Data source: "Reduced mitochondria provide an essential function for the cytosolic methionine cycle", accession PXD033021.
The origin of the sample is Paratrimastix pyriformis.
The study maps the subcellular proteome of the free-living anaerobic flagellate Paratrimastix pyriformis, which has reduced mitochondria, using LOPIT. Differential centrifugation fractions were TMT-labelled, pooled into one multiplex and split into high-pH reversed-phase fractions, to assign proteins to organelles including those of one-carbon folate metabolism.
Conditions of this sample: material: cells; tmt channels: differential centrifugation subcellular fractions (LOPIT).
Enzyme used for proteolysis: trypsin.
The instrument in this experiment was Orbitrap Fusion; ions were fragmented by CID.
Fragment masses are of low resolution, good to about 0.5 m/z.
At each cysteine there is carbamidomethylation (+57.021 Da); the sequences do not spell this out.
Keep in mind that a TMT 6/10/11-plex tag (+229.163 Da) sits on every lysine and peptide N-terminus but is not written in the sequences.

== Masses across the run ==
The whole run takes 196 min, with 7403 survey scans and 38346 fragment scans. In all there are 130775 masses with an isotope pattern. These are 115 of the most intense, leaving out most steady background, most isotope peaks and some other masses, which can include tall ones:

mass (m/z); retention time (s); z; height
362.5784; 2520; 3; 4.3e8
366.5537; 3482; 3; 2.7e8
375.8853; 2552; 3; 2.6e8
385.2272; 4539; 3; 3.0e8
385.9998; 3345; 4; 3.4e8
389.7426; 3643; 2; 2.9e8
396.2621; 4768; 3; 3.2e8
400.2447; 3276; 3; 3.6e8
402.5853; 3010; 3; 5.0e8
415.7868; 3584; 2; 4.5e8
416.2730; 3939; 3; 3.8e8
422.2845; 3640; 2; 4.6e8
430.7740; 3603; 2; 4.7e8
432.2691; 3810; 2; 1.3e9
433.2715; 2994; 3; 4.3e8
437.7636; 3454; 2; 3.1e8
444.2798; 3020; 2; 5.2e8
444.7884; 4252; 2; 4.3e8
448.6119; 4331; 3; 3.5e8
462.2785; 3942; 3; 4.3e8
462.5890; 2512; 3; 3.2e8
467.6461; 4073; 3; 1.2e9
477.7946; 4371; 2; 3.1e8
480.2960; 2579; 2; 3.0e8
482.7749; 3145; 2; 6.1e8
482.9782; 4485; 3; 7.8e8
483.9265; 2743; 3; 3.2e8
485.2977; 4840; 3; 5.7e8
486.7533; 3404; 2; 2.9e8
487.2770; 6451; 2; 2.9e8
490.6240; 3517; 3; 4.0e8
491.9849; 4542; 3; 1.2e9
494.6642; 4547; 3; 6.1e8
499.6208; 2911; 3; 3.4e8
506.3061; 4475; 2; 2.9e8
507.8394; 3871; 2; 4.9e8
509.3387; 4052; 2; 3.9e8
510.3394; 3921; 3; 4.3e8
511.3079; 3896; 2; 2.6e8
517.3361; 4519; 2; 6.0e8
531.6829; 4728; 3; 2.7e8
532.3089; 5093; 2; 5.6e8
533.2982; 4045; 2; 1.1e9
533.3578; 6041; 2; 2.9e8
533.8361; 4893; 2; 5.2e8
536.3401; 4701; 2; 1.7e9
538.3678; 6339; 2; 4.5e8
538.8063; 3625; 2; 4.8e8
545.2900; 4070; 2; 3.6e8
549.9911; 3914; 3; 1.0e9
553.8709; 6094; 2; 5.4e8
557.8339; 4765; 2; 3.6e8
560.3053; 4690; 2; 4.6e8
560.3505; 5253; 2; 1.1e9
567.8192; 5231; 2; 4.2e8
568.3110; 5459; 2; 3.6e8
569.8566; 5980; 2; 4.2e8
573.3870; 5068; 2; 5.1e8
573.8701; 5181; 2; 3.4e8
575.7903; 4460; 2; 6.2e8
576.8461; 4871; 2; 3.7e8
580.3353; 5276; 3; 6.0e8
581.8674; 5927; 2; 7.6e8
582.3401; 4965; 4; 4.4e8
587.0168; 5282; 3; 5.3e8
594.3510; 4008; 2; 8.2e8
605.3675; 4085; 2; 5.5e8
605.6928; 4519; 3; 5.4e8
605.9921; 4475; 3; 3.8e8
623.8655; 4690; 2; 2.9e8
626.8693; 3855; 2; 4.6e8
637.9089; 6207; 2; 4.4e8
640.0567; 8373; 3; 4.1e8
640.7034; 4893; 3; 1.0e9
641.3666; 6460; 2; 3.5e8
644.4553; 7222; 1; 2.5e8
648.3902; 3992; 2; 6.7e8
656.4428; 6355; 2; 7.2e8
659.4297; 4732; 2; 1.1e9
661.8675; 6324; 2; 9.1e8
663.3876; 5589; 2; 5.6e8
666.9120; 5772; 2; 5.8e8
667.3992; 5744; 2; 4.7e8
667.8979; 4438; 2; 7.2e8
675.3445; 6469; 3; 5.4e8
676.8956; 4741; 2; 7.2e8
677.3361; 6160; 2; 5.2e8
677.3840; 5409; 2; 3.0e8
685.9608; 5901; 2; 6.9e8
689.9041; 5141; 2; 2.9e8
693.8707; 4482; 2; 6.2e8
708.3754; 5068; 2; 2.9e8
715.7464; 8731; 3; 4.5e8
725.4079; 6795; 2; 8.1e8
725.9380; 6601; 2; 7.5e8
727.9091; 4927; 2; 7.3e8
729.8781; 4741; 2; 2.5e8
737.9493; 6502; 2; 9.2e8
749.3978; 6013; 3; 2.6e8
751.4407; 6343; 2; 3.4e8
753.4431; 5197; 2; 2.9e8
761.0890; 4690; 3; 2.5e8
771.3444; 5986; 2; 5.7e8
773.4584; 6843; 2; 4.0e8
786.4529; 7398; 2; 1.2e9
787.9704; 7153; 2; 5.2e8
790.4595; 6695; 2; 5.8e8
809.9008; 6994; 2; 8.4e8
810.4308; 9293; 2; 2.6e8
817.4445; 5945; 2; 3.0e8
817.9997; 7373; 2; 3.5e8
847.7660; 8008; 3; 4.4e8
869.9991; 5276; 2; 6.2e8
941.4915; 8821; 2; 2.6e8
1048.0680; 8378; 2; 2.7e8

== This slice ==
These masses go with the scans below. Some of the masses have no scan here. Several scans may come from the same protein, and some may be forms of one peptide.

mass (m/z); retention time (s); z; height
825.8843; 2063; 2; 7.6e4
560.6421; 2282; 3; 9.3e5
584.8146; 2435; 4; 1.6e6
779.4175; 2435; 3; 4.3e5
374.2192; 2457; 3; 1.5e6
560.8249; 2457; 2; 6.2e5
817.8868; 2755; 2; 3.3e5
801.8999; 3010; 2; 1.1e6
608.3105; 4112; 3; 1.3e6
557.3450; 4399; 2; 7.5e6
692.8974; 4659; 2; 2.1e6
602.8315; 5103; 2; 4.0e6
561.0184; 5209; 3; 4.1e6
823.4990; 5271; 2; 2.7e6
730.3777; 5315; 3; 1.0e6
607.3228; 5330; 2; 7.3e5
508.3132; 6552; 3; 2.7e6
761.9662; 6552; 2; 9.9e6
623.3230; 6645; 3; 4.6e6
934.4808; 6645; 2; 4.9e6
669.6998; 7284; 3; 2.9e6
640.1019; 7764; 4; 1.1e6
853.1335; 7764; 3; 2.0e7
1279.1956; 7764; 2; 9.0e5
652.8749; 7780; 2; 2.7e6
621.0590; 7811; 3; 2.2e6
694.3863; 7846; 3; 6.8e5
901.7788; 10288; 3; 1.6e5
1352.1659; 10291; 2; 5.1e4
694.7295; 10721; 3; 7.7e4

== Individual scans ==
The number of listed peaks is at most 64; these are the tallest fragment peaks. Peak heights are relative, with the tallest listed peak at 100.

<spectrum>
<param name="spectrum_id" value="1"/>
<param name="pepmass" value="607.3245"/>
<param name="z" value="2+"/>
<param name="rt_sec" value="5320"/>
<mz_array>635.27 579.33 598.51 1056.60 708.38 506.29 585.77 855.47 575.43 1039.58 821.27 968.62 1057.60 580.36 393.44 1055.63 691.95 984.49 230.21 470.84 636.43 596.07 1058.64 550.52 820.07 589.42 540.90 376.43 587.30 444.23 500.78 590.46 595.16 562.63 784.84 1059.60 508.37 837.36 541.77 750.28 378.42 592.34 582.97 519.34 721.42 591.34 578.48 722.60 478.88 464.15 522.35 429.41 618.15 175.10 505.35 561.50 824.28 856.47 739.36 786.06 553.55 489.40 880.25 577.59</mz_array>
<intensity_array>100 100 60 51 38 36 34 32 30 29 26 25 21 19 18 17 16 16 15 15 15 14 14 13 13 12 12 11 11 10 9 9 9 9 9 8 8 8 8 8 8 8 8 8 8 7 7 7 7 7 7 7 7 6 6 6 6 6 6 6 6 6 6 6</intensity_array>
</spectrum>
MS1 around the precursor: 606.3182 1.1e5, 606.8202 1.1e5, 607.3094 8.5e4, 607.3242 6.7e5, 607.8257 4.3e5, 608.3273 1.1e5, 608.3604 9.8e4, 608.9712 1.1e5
Suggested sequence: YADEFLAR - confident, 99%
Ion assignments:
175.10  y1
393.44  b1
464.15  b2
489.40  y4-17
506.29  y4
561.50  b3-18
579.33  b3
580.36  b3 iso1
598.51  p-18^2
635.27  y5
636.43  y5 iso1
708.38  b4
750.28  y6
821.27  y7
837.36  b5-18
855.47  b5
856.47  b5 iso1
968.62  b6
1039.58  b7

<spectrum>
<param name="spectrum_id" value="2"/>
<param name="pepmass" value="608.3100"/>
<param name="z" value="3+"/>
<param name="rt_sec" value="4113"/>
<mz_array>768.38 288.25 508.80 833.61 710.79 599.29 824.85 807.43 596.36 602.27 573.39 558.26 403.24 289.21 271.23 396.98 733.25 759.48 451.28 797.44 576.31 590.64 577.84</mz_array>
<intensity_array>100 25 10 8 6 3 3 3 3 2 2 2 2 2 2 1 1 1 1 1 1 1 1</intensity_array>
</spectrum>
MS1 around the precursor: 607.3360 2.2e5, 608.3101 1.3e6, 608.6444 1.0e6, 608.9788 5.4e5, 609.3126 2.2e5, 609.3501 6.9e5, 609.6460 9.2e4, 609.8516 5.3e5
Suggested sequence: QWKDECDDLR - probable, 95%
Ion assignments:
288.25  y2
508.80  b4^2
710.79  b7^2
768.38  b8^2
807.43  y6
824.85  b9^2

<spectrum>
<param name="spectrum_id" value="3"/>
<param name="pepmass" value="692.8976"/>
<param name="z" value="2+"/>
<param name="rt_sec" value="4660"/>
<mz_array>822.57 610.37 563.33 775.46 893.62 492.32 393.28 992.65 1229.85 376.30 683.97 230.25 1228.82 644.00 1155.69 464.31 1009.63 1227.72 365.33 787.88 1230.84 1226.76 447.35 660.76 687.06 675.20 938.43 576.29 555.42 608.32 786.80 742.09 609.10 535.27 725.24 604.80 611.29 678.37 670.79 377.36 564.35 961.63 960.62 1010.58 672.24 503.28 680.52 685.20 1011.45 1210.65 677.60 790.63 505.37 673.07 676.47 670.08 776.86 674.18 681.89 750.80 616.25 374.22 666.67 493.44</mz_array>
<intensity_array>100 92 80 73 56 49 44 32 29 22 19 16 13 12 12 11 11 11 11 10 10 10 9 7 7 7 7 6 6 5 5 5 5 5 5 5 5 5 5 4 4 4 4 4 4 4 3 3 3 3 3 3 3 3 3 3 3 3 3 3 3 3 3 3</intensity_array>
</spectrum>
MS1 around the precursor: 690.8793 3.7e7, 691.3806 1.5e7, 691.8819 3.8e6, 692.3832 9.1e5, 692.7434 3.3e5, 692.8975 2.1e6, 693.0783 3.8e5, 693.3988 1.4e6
Suggested sequence: YVAPDYAK - confident, 99%
Ion assignments:
365.33  a1
376.30  y1
377.36  y1 iso1
393.28  b1
447.35  y2
464.31  a2
492.32  b2
493.44  b2 iso1
563.33  b3
564.35  b3 iso1
610.37  y3
611.29  y3 iso1
683.97  p-18^2
775.46  b5
822.57  y5
893.62  y6
938.43  b6
992.65  y7
1009.63  b7
1010.58  b7 iso1

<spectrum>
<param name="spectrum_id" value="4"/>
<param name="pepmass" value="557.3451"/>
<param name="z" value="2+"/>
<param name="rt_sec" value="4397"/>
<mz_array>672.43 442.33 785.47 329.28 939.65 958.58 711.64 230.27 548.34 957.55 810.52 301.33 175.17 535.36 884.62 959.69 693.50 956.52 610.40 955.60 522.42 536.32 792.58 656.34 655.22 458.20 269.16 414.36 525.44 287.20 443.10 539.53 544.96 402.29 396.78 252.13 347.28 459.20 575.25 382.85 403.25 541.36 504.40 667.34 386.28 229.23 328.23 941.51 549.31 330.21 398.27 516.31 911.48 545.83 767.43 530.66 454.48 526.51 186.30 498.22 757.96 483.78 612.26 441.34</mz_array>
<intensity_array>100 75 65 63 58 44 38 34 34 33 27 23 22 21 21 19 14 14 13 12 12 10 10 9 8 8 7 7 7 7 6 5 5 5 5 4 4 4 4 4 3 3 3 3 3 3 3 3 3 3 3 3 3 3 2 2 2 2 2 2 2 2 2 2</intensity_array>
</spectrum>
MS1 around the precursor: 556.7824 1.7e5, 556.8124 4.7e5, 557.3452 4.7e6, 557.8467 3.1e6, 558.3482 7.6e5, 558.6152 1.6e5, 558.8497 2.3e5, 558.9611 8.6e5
Suggested sequence: VIPATVER - confident, 99%
Ion assignments:
175.17  y1
287.20  y2-17
301.33  a1
329.28  b1
386.28  y3-17
403.25  y3
414.36  a2
442.33  b2
504.40  y4
522.42  b3-17
539.53  b3
548.34  p-18^2
575.25  y5
610.40  b4
672.43  y6
693.50  b5-18
711.64  b5
767.43  y7-18
785.47  y7
792.58  b6-18
810.52  b6
939.65  b7

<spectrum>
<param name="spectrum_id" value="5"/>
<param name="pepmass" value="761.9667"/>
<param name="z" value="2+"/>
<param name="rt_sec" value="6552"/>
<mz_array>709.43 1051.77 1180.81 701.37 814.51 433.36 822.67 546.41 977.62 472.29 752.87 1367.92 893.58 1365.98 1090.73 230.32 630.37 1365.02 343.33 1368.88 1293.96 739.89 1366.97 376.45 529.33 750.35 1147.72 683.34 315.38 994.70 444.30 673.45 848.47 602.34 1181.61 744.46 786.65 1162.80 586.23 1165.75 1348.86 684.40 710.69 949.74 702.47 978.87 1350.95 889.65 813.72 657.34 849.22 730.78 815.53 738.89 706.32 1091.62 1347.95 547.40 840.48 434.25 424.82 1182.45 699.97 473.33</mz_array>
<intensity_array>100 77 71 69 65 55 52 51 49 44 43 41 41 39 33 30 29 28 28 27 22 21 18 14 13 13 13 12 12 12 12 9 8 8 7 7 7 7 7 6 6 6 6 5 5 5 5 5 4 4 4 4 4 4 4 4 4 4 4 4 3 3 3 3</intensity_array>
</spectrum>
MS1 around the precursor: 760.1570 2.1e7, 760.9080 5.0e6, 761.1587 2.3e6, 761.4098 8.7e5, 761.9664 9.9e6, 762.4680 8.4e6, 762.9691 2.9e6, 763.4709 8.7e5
Suggested sequence: IEGTAIYLGK - confident, 99%
Ion assignments:
315.38  a1
343.33  b1
376.45  y1
433.36  y2
434.25  y2 iso1
444.30  a2
472.29  b2
473.33  b2 iso1
529.33  b3
546.41  y3
547.40  y3 iso1
602.34  a4
630.37  b4
673.45  a5
683.34  b5-18
684.40  b5-18 iso1
701.37  b5
702.47  b5 iso1
709.43  y4
752.87  p-18^2
814.51  b6
815.53  b6 iso1
822.67  y5
893.58  y6
977.62  b7
994.70  y7
1051.77  y8
1090.73  b8
1091.62  b8 iso1
1147.72  b9
1162.80  y9-18
1180.81  y9
1181.61  y9 iso1

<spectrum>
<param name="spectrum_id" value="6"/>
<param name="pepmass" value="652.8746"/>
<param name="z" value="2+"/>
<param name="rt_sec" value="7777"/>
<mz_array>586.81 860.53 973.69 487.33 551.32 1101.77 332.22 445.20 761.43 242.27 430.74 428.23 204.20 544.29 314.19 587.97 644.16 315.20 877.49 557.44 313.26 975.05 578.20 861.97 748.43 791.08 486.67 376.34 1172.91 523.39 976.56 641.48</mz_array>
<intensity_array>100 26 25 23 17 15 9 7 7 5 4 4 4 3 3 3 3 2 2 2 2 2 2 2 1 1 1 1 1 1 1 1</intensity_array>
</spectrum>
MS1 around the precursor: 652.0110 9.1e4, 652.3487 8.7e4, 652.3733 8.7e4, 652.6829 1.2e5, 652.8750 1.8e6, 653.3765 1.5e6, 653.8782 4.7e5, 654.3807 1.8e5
Suggested sequence: VVEGFVIQAN - confident, 99%
Ion assignments:
204.20  y2
314.19  y3-18
332.22  y3
445.20  y4
544.29  y5
557.44  b3
644.16  p-18^2
761.43  b5
860.53  b6
877.49  y8
973.69  b7
1101.77  b8

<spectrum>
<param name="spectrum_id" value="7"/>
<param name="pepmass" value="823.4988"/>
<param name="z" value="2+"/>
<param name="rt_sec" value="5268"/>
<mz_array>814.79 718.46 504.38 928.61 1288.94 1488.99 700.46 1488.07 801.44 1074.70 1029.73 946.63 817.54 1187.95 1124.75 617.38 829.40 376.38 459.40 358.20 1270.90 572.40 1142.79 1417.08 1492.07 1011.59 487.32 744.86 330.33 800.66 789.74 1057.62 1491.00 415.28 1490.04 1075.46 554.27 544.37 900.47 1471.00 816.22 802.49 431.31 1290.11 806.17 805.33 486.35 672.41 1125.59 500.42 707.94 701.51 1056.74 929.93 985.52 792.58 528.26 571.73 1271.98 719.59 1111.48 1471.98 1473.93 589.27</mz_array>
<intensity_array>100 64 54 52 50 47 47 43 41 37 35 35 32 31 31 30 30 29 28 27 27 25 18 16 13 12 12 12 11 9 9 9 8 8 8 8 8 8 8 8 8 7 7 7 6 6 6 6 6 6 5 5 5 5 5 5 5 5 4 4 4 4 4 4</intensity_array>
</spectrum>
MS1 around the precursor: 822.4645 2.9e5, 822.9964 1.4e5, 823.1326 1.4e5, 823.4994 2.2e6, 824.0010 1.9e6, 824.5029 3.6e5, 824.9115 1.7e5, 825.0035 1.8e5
Suggested sequence: QTLQEVTIQK - confident, 99%
Ion assignments:
330.33  a1
358.20  b1
376.38  y1
431.31  a2
459.40  b2
486.35  y2-18
487.32  y2-17
504.38  y2
544.37  a3
554.27  b3-18
572.40  b3
617.38  y3
672.41  a4
700.46  b4
718.46  y4
719.59  y4 iso1
800.66  y5-17
814.79  p-18^2
817.54  y5
829.40  b5
928.61  b6
946.63  y6
1011.59  b7-18
1029.73  b7
1056.74  y7-18
1057.62  y7-17
1074.70  y7
1124.75  b8-18
1142.79  b8
1187.95  y8
1270.90  b9 or y9-18
1288.94  y9
1290.11  y9 iso1

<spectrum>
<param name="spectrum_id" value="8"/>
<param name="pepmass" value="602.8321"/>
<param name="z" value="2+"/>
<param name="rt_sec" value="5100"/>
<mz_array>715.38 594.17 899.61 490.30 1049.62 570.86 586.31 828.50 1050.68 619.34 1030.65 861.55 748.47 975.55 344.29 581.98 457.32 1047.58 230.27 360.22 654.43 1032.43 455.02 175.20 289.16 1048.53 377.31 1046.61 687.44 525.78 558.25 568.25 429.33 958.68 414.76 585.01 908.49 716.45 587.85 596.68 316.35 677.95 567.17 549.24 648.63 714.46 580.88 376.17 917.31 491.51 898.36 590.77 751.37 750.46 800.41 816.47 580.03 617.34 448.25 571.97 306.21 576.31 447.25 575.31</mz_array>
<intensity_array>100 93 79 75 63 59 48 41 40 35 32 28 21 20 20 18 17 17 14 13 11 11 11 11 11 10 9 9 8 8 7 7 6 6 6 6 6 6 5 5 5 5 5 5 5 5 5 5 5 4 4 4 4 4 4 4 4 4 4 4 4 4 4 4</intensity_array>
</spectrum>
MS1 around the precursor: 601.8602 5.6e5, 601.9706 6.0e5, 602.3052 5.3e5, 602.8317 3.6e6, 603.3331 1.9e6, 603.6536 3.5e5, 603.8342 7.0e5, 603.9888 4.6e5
Suggested sequence: NLEEIAMR - confident, 99%
Ion assignments:
175.20  y1
289.16  y2-17
306.21  y2
316.35  a1
344.29  b1
360.22  y3-17
377.31  y3
429.33  a2
457.32  b2
490.30  y4
586.31  b3
594.17  p-18^2
619.34  y5
687.44  a4
715.38  b4
716.45  b4 iso1
748.47  y6
828.50  b5
861.55  y7
899.61  b6
1030.65  b7

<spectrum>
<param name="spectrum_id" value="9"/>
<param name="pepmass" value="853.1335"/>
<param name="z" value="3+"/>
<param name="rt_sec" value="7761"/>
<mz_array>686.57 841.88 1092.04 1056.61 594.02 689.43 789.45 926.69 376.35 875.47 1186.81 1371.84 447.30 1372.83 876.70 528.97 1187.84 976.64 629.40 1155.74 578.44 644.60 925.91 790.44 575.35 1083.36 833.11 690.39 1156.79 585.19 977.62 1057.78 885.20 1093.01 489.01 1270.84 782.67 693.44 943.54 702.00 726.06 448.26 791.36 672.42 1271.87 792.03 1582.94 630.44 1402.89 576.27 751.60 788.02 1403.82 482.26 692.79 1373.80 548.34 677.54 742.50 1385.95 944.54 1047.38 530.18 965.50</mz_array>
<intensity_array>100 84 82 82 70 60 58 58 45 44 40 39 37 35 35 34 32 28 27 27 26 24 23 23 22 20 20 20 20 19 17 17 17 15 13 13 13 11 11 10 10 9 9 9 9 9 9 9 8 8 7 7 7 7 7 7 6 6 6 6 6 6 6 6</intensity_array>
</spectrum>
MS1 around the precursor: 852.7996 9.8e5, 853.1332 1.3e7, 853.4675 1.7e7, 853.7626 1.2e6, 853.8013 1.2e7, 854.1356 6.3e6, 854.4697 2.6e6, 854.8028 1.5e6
Suggested sequence: VNSVCPGLVDTPLTWNQAK - confident, 99%
Ion assignments:
376.35  y1
447.30  y2
448.26  y2 iso1
489.01  y6^2
528.97  b8^2
575.35  y3
576.27  y3 iso1
578.44  b9^2
594.02  y8^2
629.40  b4
630.44  b4 iso1
644.60  y9^2
672.42  y4-17
677.54  b11-18^2
686.57  b11^2
689.43  y4
690.39  y4 iso1
692.79  y10-18^2
702.00  y10^2
726.06  b12-18^2
742.50  y11-18^2
751.60  y11^2
782.67  b13-18^2
789.45  b5
790.44  b5 iso1
833.11  b14-18^2
841.88  b14^2
875.47  y5
885.20  y14^2
943.54  b7
944.54  b7 iso1
965.50  y15^2
976.64  y6
977.62  y6 iso1
1056.61  b8
1057.78  b8 iso1
1092.04  b18^2
1155.74  b9
1156.79  b9 iso1
1186.81  y8
1187.84  y8 iso1
1270.84  b10
1271.87  b10 iso1
1371.84  b11
1372.83  b11 iso1
1402.89  y10
1403.82  y10 iso1

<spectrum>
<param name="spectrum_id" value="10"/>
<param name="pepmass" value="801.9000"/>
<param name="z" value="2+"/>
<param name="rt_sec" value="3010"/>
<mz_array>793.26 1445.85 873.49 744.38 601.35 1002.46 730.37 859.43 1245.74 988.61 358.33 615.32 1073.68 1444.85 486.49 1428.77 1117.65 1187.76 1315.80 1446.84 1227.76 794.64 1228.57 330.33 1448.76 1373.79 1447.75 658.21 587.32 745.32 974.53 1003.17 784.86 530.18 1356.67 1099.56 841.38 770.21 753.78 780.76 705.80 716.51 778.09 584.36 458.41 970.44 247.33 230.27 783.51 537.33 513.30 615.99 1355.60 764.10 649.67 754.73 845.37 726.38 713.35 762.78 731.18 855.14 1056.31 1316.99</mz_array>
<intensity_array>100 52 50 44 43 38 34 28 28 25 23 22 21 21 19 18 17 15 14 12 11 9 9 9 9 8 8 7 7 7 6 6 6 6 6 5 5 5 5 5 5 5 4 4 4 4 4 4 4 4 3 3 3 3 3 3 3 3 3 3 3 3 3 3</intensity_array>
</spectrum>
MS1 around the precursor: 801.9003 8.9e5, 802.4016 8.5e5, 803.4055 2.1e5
Suggested sequence: QQEEEEANQLR - confident, 99%
Ion assignments:
330.33  a1
358.33  b1
458.41  a2
486.49  b2
513.30  y4-17
584.36  y5-17
587.32  a3
601.35  y5
615.32  b3
713.35  y6-17
716.51  a4
726.38  b4-18
730.37  y6
731.18  y6 iso1
744.38  b4
745.32  b4 iso1
793.26  p-18^2
841.38  y7-18
859.43  y7
873.49  b5
970.44  y8-18
974.53  a6
988.61  y8
1002.46  b6
1073.68  b7
1099.56  y9-18
1117.65  y9
1187.76  b8
1227.76  y10-18
1228.57  y10-18 iso1
1245.74  y10
1315.80  b9
1316.99  b9 iso1
1428.77  b10

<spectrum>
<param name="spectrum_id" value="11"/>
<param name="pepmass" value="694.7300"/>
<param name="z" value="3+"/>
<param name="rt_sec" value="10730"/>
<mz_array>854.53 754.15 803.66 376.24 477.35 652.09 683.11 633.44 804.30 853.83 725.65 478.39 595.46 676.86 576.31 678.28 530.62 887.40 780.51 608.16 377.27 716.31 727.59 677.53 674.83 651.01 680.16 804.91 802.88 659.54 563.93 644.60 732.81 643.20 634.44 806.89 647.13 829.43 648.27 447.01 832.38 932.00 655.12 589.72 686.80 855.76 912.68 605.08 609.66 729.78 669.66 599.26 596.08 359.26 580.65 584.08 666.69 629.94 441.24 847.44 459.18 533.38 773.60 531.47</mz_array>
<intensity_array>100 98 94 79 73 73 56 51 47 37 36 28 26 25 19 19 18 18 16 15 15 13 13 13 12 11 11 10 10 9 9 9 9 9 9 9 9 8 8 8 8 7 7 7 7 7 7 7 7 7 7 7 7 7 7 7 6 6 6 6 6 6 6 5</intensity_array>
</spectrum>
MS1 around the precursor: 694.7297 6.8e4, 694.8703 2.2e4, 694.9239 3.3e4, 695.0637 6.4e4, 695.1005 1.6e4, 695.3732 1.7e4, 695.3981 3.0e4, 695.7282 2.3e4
Suggested sequence: M(ox)WALLAEELFGVTK - confident, 99%
Ion assignments:
359.26  y1-17
376.24  y1
477.35  y2
478.39  y2 iso1
576.31  y8^2 or y3
595.46  b8^2
633.44  y4
652.09  b9^2
659.54  y10-18^2
725.65  b10^2
754.15  b11^2
780.51  y5
803.66  b12^2
853.83  y13^2 or b13^2

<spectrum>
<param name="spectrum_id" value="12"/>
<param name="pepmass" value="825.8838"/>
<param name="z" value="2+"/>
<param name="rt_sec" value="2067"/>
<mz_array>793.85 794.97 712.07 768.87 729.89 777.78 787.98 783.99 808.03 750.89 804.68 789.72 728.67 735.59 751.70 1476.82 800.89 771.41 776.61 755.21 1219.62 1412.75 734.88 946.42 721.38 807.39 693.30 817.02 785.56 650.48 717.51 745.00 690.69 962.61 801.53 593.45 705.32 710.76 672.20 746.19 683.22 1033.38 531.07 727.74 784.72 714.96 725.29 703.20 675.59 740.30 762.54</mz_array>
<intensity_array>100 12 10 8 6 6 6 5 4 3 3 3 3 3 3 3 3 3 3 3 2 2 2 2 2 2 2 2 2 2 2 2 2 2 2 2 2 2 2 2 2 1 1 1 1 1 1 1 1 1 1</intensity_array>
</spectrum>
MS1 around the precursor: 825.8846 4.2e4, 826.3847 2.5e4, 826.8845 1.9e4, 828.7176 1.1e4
Suggested sequence: M(ox)QAEQEQEAADR - probable, 90%
Ion assignments:
946.42  y8
1219.62  b8
1476.82  b11

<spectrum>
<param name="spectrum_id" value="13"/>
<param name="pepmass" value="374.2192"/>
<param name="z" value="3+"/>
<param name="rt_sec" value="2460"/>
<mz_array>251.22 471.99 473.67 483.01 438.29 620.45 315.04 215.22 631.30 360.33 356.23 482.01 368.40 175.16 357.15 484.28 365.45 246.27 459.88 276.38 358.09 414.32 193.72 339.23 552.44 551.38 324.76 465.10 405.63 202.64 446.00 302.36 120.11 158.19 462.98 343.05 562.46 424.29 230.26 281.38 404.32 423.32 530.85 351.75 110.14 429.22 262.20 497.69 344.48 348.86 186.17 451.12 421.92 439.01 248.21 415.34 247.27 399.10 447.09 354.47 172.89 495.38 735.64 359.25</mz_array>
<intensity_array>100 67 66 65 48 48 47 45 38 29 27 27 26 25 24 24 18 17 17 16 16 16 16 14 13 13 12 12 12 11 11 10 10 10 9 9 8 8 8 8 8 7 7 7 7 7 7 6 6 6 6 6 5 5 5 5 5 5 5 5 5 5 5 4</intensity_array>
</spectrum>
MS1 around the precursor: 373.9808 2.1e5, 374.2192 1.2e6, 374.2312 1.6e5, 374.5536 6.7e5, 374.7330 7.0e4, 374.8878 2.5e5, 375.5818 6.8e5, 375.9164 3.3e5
Suggested sequence: RDFVQAR - confident, 98%
Ion assignments:
120.11  imm F
158.19  y1-17
175.16  y1
193.72  b1^2
246.27  y2
251.22  b2^2
324.76  b3^2
356.23  y3-18
365.45  b4-18^2
438.29  b5^2
484.28  b2-17
620.45  y5 or a3
735.64  y6

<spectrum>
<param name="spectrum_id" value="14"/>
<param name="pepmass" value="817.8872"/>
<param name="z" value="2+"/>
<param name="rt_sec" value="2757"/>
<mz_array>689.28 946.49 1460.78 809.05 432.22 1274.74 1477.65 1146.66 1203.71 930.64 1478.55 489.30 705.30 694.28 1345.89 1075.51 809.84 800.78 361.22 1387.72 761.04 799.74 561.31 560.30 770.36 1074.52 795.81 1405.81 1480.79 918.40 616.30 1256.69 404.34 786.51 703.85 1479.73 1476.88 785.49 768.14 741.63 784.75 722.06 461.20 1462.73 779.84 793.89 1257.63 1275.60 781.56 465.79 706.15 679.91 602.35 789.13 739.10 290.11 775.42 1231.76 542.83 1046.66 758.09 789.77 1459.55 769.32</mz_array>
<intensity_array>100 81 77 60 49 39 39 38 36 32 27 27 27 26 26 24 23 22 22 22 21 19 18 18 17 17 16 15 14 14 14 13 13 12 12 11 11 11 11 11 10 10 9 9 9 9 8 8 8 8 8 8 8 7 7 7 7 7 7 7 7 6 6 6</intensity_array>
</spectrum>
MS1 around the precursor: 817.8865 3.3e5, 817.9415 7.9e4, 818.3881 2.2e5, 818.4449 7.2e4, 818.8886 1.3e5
Compared with scan 12, this peptide measures about 15.99 Da lighter. Recurring here: scan 12's y8. Moved by the same mass: that scan's b8 to 1203.71, b11 to 1460.78.
Suggested sequence: MQAEQEQEAADR - confident, 99%
Ion assignments:
290.11  y2
361.22  y3 or b1
432.22  y4
461.20  a2
489.30  b2
560.30  b3
561.31  y5
689.28  y6
809.05  p-18^2
946.49  y8
1046.66  a7
1074.52  b7
1075.51  y9
1146.66  y10
1203.71  b8
1256.69  b9-18 or y11-18
1274.74  y11
1275.60  y11 iso1
1460.78  b11

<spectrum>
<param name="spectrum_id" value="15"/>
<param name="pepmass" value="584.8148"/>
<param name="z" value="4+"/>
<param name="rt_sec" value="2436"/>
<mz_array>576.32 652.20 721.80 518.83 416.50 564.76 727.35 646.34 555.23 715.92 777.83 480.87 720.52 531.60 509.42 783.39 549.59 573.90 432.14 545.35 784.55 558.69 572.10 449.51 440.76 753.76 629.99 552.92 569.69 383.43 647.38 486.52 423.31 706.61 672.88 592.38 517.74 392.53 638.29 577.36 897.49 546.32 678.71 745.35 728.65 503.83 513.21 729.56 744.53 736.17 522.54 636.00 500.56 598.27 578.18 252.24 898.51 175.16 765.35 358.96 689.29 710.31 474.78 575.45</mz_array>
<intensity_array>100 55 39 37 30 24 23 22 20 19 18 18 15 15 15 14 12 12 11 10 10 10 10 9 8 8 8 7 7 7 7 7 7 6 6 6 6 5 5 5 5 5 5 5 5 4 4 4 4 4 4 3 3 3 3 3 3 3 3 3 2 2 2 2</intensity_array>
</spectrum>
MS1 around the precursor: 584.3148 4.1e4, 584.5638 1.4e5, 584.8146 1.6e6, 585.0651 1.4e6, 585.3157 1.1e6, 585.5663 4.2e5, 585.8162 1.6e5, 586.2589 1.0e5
Suggested sequence: EKDETIQHNHTLQER - confident, 99%
Ion assignments:
175.16  y1
416.50  b3^2
432.14  y3
449.51  y7^2
480.87  b4^2 or b8^3
517.74  y8^2
518.83  b9^3
531.60  b5^2
545.35  y4
546.32  y4 iso1
638.29  y10^2
646.34  y5
647.38  y5 iso1
652.20  b7^2
720.52  b8^2
721.80  b14^3
765.35  y6-18
777.83  b9^2
783.39  y6
897.49  y7
898.51  y7 iso1

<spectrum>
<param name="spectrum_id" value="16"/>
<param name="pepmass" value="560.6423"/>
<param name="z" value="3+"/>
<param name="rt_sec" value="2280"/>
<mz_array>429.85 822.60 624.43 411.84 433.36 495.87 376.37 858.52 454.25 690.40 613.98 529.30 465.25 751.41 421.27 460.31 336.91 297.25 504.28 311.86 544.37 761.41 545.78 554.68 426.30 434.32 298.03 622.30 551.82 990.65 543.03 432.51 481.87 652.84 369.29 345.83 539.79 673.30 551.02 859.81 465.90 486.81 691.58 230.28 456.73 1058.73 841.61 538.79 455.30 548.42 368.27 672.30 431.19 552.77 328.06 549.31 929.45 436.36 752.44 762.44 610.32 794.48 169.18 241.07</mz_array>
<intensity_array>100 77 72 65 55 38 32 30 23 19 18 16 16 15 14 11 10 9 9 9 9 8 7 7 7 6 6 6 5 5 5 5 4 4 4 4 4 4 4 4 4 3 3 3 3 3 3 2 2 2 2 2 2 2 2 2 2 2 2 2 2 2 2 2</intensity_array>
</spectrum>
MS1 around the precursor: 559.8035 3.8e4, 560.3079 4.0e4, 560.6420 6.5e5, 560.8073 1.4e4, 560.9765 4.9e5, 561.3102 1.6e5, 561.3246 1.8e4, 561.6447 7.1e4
Suggested sequence: SHPAEAPAQEGK - confident, 99%
Ion assignments:
311.86  b4^2
345.83  y4^2
376.37  y1
411.84  b6^2
426.30  a2
429.85  y6^2
433.36  y2
434.32  y2 iso1
454.25  b2
455.30  b2 iso1
460.31  b7^2
465.25  y7^2
486.81  b8-18^2
495.87  b8^2
544.37  y3-18
613.98  y10^2
622.30  b4
624.43  b10^2
652.84  b11^2
690.40  y4
691.58  y4 iso1
751.41  b5
752.44  b5 iso1
761.41  y5
762.44  y5 iso1
822.60  b6
858.52  y6
929.45  y7
990.65  b8
1058.73  y8

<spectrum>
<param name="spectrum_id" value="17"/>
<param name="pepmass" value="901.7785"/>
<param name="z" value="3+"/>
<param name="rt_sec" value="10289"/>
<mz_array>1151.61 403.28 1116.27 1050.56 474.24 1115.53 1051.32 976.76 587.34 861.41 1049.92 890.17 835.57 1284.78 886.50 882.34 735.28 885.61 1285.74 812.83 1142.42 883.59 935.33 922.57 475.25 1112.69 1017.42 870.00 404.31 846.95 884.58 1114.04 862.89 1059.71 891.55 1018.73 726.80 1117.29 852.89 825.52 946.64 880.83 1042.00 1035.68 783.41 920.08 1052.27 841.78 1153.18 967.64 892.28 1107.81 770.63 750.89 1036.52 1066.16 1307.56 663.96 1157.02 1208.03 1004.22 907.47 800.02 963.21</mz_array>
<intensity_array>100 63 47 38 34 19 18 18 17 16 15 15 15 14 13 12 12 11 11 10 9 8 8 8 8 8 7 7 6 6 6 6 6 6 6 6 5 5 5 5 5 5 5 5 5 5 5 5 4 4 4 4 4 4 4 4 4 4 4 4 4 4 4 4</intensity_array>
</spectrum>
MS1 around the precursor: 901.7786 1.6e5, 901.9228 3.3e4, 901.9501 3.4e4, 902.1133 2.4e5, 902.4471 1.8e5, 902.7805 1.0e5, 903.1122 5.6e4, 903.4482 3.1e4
Suggested sequence: GFTEAFTEGDPASELSTFLAPMR - confident, 99%
Ion assignments:
403.28  y3
404.31  y3 iso1
474.24  y4
475.25  y4 iso1
587.34  y5
735.28  b5
770.63  b13^2
835.57  y7
861.41  y16^2
882.34  b6
891.55  b15^2
922.57  y8
935.33  b16^2
976.76  b17-18^2 or y18-17^2
1035.68  y9
1112.69  b8
1115.53  b19^2
1142.42  b20-18^2
1284.78  b10
1285.74  b10 iso1

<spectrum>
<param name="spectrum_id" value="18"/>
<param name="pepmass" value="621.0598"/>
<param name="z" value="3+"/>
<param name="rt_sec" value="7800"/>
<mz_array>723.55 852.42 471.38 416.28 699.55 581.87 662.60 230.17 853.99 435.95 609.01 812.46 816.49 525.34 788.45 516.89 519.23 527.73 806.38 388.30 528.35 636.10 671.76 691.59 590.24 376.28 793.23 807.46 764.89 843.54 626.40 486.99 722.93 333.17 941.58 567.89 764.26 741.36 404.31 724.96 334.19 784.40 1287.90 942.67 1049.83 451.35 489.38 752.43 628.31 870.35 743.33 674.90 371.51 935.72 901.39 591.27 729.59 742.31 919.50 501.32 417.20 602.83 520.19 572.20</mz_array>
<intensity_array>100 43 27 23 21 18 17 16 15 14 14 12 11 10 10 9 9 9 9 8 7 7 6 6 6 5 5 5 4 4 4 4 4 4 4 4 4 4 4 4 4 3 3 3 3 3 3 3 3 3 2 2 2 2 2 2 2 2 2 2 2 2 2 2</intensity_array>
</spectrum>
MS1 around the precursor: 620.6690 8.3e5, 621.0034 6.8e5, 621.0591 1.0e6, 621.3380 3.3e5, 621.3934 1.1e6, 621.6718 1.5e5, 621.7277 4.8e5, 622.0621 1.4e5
Suggested sequence: WPIWPPRPLLK - confident, 99%
Ion assignments:
376.28  y1
388.30  a1
416.28  b1
417.20  b1 iso1
471.38  y2-18
489.38  y2
525.34  y7^2
581.87  b7^2
626.40  b3
674.90  y9^2
699.55  y4
723.55  y10^2
812.46  b4
1049.83  y7

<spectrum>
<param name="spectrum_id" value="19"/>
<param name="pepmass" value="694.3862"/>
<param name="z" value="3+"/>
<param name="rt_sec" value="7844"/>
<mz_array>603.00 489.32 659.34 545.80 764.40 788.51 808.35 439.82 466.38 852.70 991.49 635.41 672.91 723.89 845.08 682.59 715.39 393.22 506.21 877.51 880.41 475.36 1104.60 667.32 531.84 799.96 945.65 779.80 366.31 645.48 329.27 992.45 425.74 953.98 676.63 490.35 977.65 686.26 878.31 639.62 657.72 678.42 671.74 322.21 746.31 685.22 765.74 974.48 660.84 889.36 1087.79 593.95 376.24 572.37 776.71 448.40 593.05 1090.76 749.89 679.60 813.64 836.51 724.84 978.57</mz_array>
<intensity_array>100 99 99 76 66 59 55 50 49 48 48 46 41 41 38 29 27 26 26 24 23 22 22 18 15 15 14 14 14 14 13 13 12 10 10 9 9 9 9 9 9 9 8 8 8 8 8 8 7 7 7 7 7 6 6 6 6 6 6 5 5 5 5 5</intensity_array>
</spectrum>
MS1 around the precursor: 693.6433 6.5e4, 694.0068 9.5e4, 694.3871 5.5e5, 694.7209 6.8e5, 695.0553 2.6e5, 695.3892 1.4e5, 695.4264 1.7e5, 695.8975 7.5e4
Suggested sequence: VHPPAFVLNLEEIAM(ox)R - confident, 99%
Ion assignments:
322.21  y2
329.27  b1
366.31  b5^2
376.24  y3-17
393.22  y3
439.82  b6^2
448.40  b2-18
466.38  b2
489.32  b7^2 or y4-17
506.21  y4
545.80  b8^2
603.00  b9^2
635.41  y5
659.34  b10^2
723.89  b11^2
746.31  y6-18
764.40  y6
788.51  b12^2
808.35  y14^2
845.08  b13^2
877.51  y7
878.31  y7 iso1
880.41  b14^2
953.98  b15^2
974.48  y8-17
977.65  b7
978.57  b7 iso1
991.49  y8
992.45  y8 iso1
1090.76  b8
1104.60  y9

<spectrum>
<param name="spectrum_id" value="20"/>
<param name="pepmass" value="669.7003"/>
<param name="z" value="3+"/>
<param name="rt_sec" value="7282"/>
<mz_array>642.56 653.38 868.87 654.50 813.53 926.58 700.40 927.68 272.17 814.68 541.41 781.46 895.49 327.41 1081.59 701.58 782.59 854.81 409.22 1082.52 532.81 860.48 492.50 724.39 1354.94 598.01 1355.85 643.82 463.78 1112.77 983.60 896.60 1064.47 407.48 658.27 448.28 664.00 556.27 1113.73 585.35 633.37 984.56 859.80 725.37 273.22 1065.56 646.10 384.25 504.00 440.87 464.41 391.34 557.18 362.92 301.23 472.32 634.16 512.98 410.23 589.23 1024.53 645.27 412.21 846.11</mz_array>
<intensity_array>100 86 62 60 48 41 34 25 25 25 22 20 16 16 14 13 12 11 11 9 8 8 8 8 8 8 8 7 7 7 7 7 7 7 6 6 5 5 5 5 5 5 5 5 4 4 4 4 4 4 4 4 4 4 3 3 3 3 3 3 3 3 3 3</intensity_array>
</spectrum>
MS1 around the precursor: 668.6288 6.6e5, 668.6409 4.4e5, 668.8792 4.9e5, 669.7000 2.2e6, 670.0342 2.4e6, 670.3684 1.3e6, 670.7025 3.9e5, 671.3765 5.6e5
Suggested sequence: EIIDLIGENGAPFHPR - confident, 99%
Ion assignments:
272.17  y2
327.41  y5^2
362.92  y6^2
409.22  y3
410.23  y3 iso1
448.28  y8^2
472.32  b2
492.50  b7^2
541.41  y10^2
556.27  y4
585.35  b3
598.01  y11^2
633.37  b10-18^2
642.56  b10^2
653.38  y5
700.40  b4
701.58  b4 iso1
724.39  y6
725.37  y6 iso1
781.46  y7
782.59  y7 iso1
813.53  b5
814.68  b5 iso1
868.87  b14^2
895.49  y8
896.60  y8 iso1
926.58  b6
927.68  b6 iso1
983.60  b7
984.56  b7 iso1
1024.53  y9
1081.59  y10
1082.52  y10 iso1
1112.77  b8
1113.73  b8 iso1
1354.94  b11
1355.85  b11 iso1

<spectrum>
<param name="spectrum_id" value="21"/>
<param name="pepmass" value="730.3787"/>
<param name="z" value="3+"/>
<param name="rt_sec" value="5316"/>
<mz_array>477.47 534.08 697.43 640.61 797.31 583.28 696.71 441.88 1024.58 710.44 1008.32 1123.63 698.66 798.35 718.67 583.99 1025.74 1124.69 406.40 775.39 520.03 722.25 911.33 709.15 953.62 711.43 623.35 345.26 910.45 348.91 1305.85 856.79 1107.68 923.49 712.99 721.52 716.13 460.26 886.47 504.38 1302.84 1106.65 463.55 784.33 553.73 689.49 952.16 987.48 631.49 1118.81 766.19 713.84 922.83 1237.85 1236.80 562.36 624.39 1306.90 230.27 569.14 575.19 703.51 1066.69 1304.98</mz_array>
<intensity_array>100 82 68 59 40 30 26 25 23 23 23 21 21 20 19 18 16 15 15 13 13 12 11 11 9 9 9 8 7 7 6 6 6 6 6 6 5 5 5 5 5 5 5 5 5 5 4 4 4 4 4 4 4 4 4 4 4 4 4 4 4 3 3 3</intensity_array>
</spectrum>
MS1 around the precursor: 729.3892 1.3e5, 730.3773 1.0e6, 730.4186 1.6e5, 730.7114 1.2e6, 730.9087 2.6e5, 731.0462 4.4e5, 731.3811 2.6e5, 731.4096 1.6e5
Suggested sequence: SHNQDAAIVNLSSYN(deam)GIR - confident, 98%
Ion assignments:
345.26  y3
348.91  b4^2
406.40  b5^2
441.88  b6^2
460.26  y4
477.47  b7^2
534.08  b8^2
562.36  y10^2
583.28  b9^2
623.35  y5
624.39  y5 iso1
640.61  b10^2
696.71  b11^2 or b4
710.44  y6
711.43  y6 iso1
775.39  b13-18^2 or b13-17^2
797.31  y7
798.35  y7 iso1
910.45  y8
953.62  b7
1008.32  b17^2
1024.58  y9
1025.74  y9 iso1
1066.69  b8
1106.65  y10-17
1123.63  y10
1124.69  y10 iso1
1236.80  y11

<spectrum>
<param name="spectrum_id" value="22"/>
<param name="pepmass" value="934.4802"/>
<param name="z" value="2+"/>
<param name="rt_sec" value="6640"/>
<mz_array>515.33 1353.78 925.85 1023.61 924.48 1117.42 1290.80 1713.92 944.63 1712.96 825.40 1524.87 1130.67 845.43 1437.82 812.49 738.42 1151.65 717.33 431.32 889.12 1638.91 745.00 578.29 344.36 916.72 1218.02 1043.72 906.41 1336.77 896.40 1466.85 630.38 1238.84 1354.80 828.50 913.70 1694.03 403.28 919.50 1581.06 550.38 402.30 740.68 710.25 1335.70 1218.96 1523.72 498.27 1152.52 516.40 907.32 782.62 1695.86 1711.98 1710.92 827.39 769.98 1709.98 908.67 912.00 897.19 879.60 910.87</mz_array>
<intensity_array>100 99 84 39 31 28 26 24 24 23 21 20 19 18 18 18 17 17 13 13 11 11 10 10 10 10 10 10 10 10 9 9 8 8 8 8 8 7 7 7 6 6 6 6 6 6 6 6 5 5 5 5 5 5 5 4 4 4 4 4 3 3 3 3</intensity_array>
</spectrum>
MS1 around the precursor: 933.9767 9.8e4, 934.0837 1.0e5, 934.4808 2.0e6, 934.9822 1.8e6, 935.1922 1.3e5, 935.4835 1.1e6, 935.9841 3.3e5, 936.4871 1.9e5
Suggested sequence: NSFCSVVQSDLGGIR - confident, 99%
Ion assignments:
344.36  b1
402.30  y4
403.28  a2
431.32  b2
515.33  y5
516.40  y5 iso1
550.38  a3
578.29  b3
630.38  y6
717.33  y7
738.42  b4
825.40  b5
827.39  y8-18
828.50  y8-17
845.43  y8
906.41  b6-18
907.32  b6-18 iso1
924.48  b6
925.85  p-18^2
944.63  y9
1023.61  b7
1043.72  y10
1130.67  y11
1151.65  b8
1152.52  b8 iso1
1290.80  y12
1335.70  b10-18
1336.77  b10-17
1353.78  b10
1354.80  b10 iso1
1437.82  y13
1466.85  b11
1523.72  b12
1524.87  y14
1694.03  b14

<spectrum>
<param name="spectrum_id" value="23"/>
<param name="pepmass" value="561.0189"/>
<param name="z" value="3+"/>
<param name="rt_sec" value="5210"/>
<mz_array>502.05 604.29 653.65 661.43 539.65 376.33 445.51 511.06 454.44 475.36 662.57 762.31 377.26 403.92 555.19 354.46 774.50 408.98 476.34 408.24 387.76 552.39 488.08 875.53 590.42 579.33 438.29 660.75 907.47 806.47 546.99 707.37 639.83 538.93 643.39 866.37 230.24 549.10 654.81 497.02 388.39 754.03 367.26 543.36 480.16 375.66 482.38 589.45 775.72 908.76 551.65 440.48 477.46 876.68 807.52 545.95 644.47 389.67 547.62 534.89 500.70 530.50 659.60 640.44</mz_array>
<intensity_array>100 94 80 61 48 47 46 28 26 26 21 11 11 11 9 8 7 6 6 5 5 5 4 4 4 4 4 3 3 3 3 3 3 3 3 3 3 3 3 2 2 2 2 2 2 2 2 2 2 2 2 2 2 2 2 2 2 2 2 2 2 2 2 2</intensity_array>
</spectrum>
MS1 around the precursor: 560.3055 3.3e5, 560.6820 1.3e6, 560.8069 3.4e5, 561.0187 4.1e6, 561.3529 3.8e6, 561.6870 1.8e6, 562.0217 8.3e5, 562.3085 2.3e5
Suggested sequence: HIVQVTIGEVK - confident, 99%
Ion assignments:
367.26  b1
376.33  y1
377.26  y1 iso1
387.76  y5^2
403.92  b5^2
438.29  y6^2
445.51  b6-18^2
454.44  b6^2
475.36  y2
476.34  y2 iso1
502.05  b7-18^2
511.06  b7^2
539.65  b8^2
555.19  p-18^3
579.33  b3
604.29  y3 or b9^2
643.39  y4-18
653.65  b10^2
661.43  y4
662.57  y4 iso1
707.37  b4
774.50  y5
806.47  b5
807.52  b5 iso1
875.53  y6
876.68  y6 iso1

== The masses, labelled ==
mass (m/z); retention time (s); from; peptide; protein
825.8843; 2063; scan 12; M(ox)QAEQEQEAADR; Cilia- and flagella-associated protein 53 (A0ABQ8UC68)
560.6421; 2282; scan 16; SHPAEAPAQEGK; Methionyl-tRNA synthetase (A0ABQ8UIQ8)
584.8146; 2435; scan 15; EKDETIQHNHTLQER; Uncharacterized protein (A0ABQ8UPB0)
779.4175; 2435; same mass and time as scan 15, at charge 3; EKDETIQHNHTLQER; Uncharacterized protein (A0ABQ8UPB0)
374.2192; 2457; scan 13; RDFVQAR; Phosphatidylcholine transfer protein (A0ABQ8UKD8)
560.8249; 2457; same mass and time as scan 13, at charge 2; RDFVQAR; Phosphatidylcholine transfer protein (A0ABQ8UKD8)
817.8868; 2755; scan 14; MQAEQEQEAADR; Cilia- and flagella-associated protein 53 (A0ABQ8UC68)
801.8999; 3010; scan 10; QQEEEEANQLR; Cilia- and flagella-associated protein 53 (A0ABQ8UC68)
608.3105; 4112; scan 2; QWKDECDDLR; Cilia- and flagella-associated protein 53 (A0ABQ8UC68)
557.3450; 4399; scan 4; VIPATVER; YjjI family glycine radical enzyme (A0ABQ8UL40)
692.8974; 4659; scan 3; YVAPDYAK; YjjI family glycine radical enzyme (A0ABQ8UL40)
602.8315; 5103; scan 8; NLEEIAMR; Methionyl-tRNA synthetase (A0ABQ8UIQ8)
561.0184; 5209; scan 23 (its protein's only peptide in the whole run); HIVQVTIGEVK; Dynein outer arm light chain (A0ABQ8ULG1) (rests on one peptide)
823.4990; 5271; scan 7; QTLQEVTIQK; Uncharacterized protein (A0ABQ8UPB0)
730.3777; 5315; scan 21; SHNQDAAIVNLSSYN(deam)GIR; Oxidoreductase (A0ABQ8U529)
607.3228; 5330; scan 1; YADEFLAR; Cilia- and flagella-associated protein 53 (A0ABQ8UC68)
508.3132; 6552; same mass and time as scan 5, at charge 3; IEGTAIYLGK; Phosphatidylcholine transfer protein (A0ABQ8UKD8)
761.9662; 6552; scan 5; IEGTAIYLGK; Phosphatidylcholine transfer protein (A0ABQ8UKD8)
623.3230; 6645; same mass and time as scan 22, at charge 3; NSFCSVVQSDLGGIR; Decapping nuclease (A0ABQ8UGG1)
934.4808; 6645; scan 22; NSFCSVVQSDLGGIR; Decapping nuclease (A0ABQ8UGG1)
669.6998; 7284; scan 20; EIIDLIGENGAPFHPR; YjjI family glycine radical enzyme (A0ABQ8UL40)
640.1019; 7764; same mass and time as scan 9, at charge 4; VNSVCPGLVDTPLTWNQAK; Oxidoreductase (A0ABQ8U529)
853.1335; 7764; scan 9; VNSVCPGLVDTPLTWNQAK; Oxidoreductase (A0ABQ8U529)
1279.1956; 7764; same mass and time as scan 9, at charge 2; VNSVCPGLVDTPLTWNQAK; Oxidoreductase (A0ABQ8U529)
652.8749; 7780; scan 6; VVEGFVIQAN; Methionyl-tRNA synthetase (A0ABQ8UIQ8)
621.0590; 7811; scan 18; WPIWPPRPLLK; EXPERA domain-containing protein (A0ABQ8UNG2)
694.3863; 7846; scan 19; VHPPAFVLNLEEIAM(ox)R; Methionyl-tRNA synthetase (A0ABQ8UIQ8)
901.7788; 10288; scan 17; GFTEAFTEGDPASELSTFLAPMR; Decapping nuclease (A0ABQ8UGG1)
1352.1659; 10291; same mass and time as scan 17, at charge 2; GFTEAFTEGDPASELSTFLAPMR; Decapping nuclease (A0ABQ8UGG1)
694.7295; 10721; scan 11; M(ox)WALLAEELFGVTK; EXPERA domain-containing protein (A0ABQ8UNG2)

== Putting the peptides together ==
- Scans 1, 2, 10, 12 and 14: 4 peptides of Cilia- and flagella-associated protein 53 (PAPYR_8859, A0ABQ8UC68). These scans cover residues 77-84, 121-130, 234-244 and 394-405 of its 592 residues.
- Scans 3, 4 and 20: 3 peptides of YjjI family glycine radical enzyme (PAPYR_3993, A0ABQ8UL40). These scans cover residues 74-97 and 316-323 of its 560 residues.
- Scans 5 and 13: 2 peptides of Phosphatidylcholine transfer protein (PAPYR_4442, A0ABQ8UKD8). These scans cover residues 192-201 and 259-265 of its 369 residues.
- Scans 6, 8, 16 and 19: 4 peptides of Methionyl-tRNA synthetase (PAPYR_8011, A0ABQ8UIQ8). These scans cover residues 77-104 and 258-267 of its 295 residues.
- Scans 7 and 15: 2 peptides of Uncharacterized protein (PAPYR_4648, A0ABQ8UPB0). These scans cover residues 111-125 and 152-161 of its 187 residues.
- Scans 9 and 21: 2 peptides of Oxidoreductase (PAPYR_10855, A0ABQ8U529). These scans cover residues 166-183 and 217-235 of its 308 residues.
- Scans 11 and 18: 2 peptides of EXPERA domain-containing protein (PAPYR_2956, A0ABQ8UNG2). These scans cover residues 39-49 and 113-126 of its 167 residues.
- Scans 17 and 22: 2 peptides of Decapping nuclease (PAPYR_6546, A0ABQ8UGG1). These scans cover residues 63-85 and 187-201 of its 524 residues.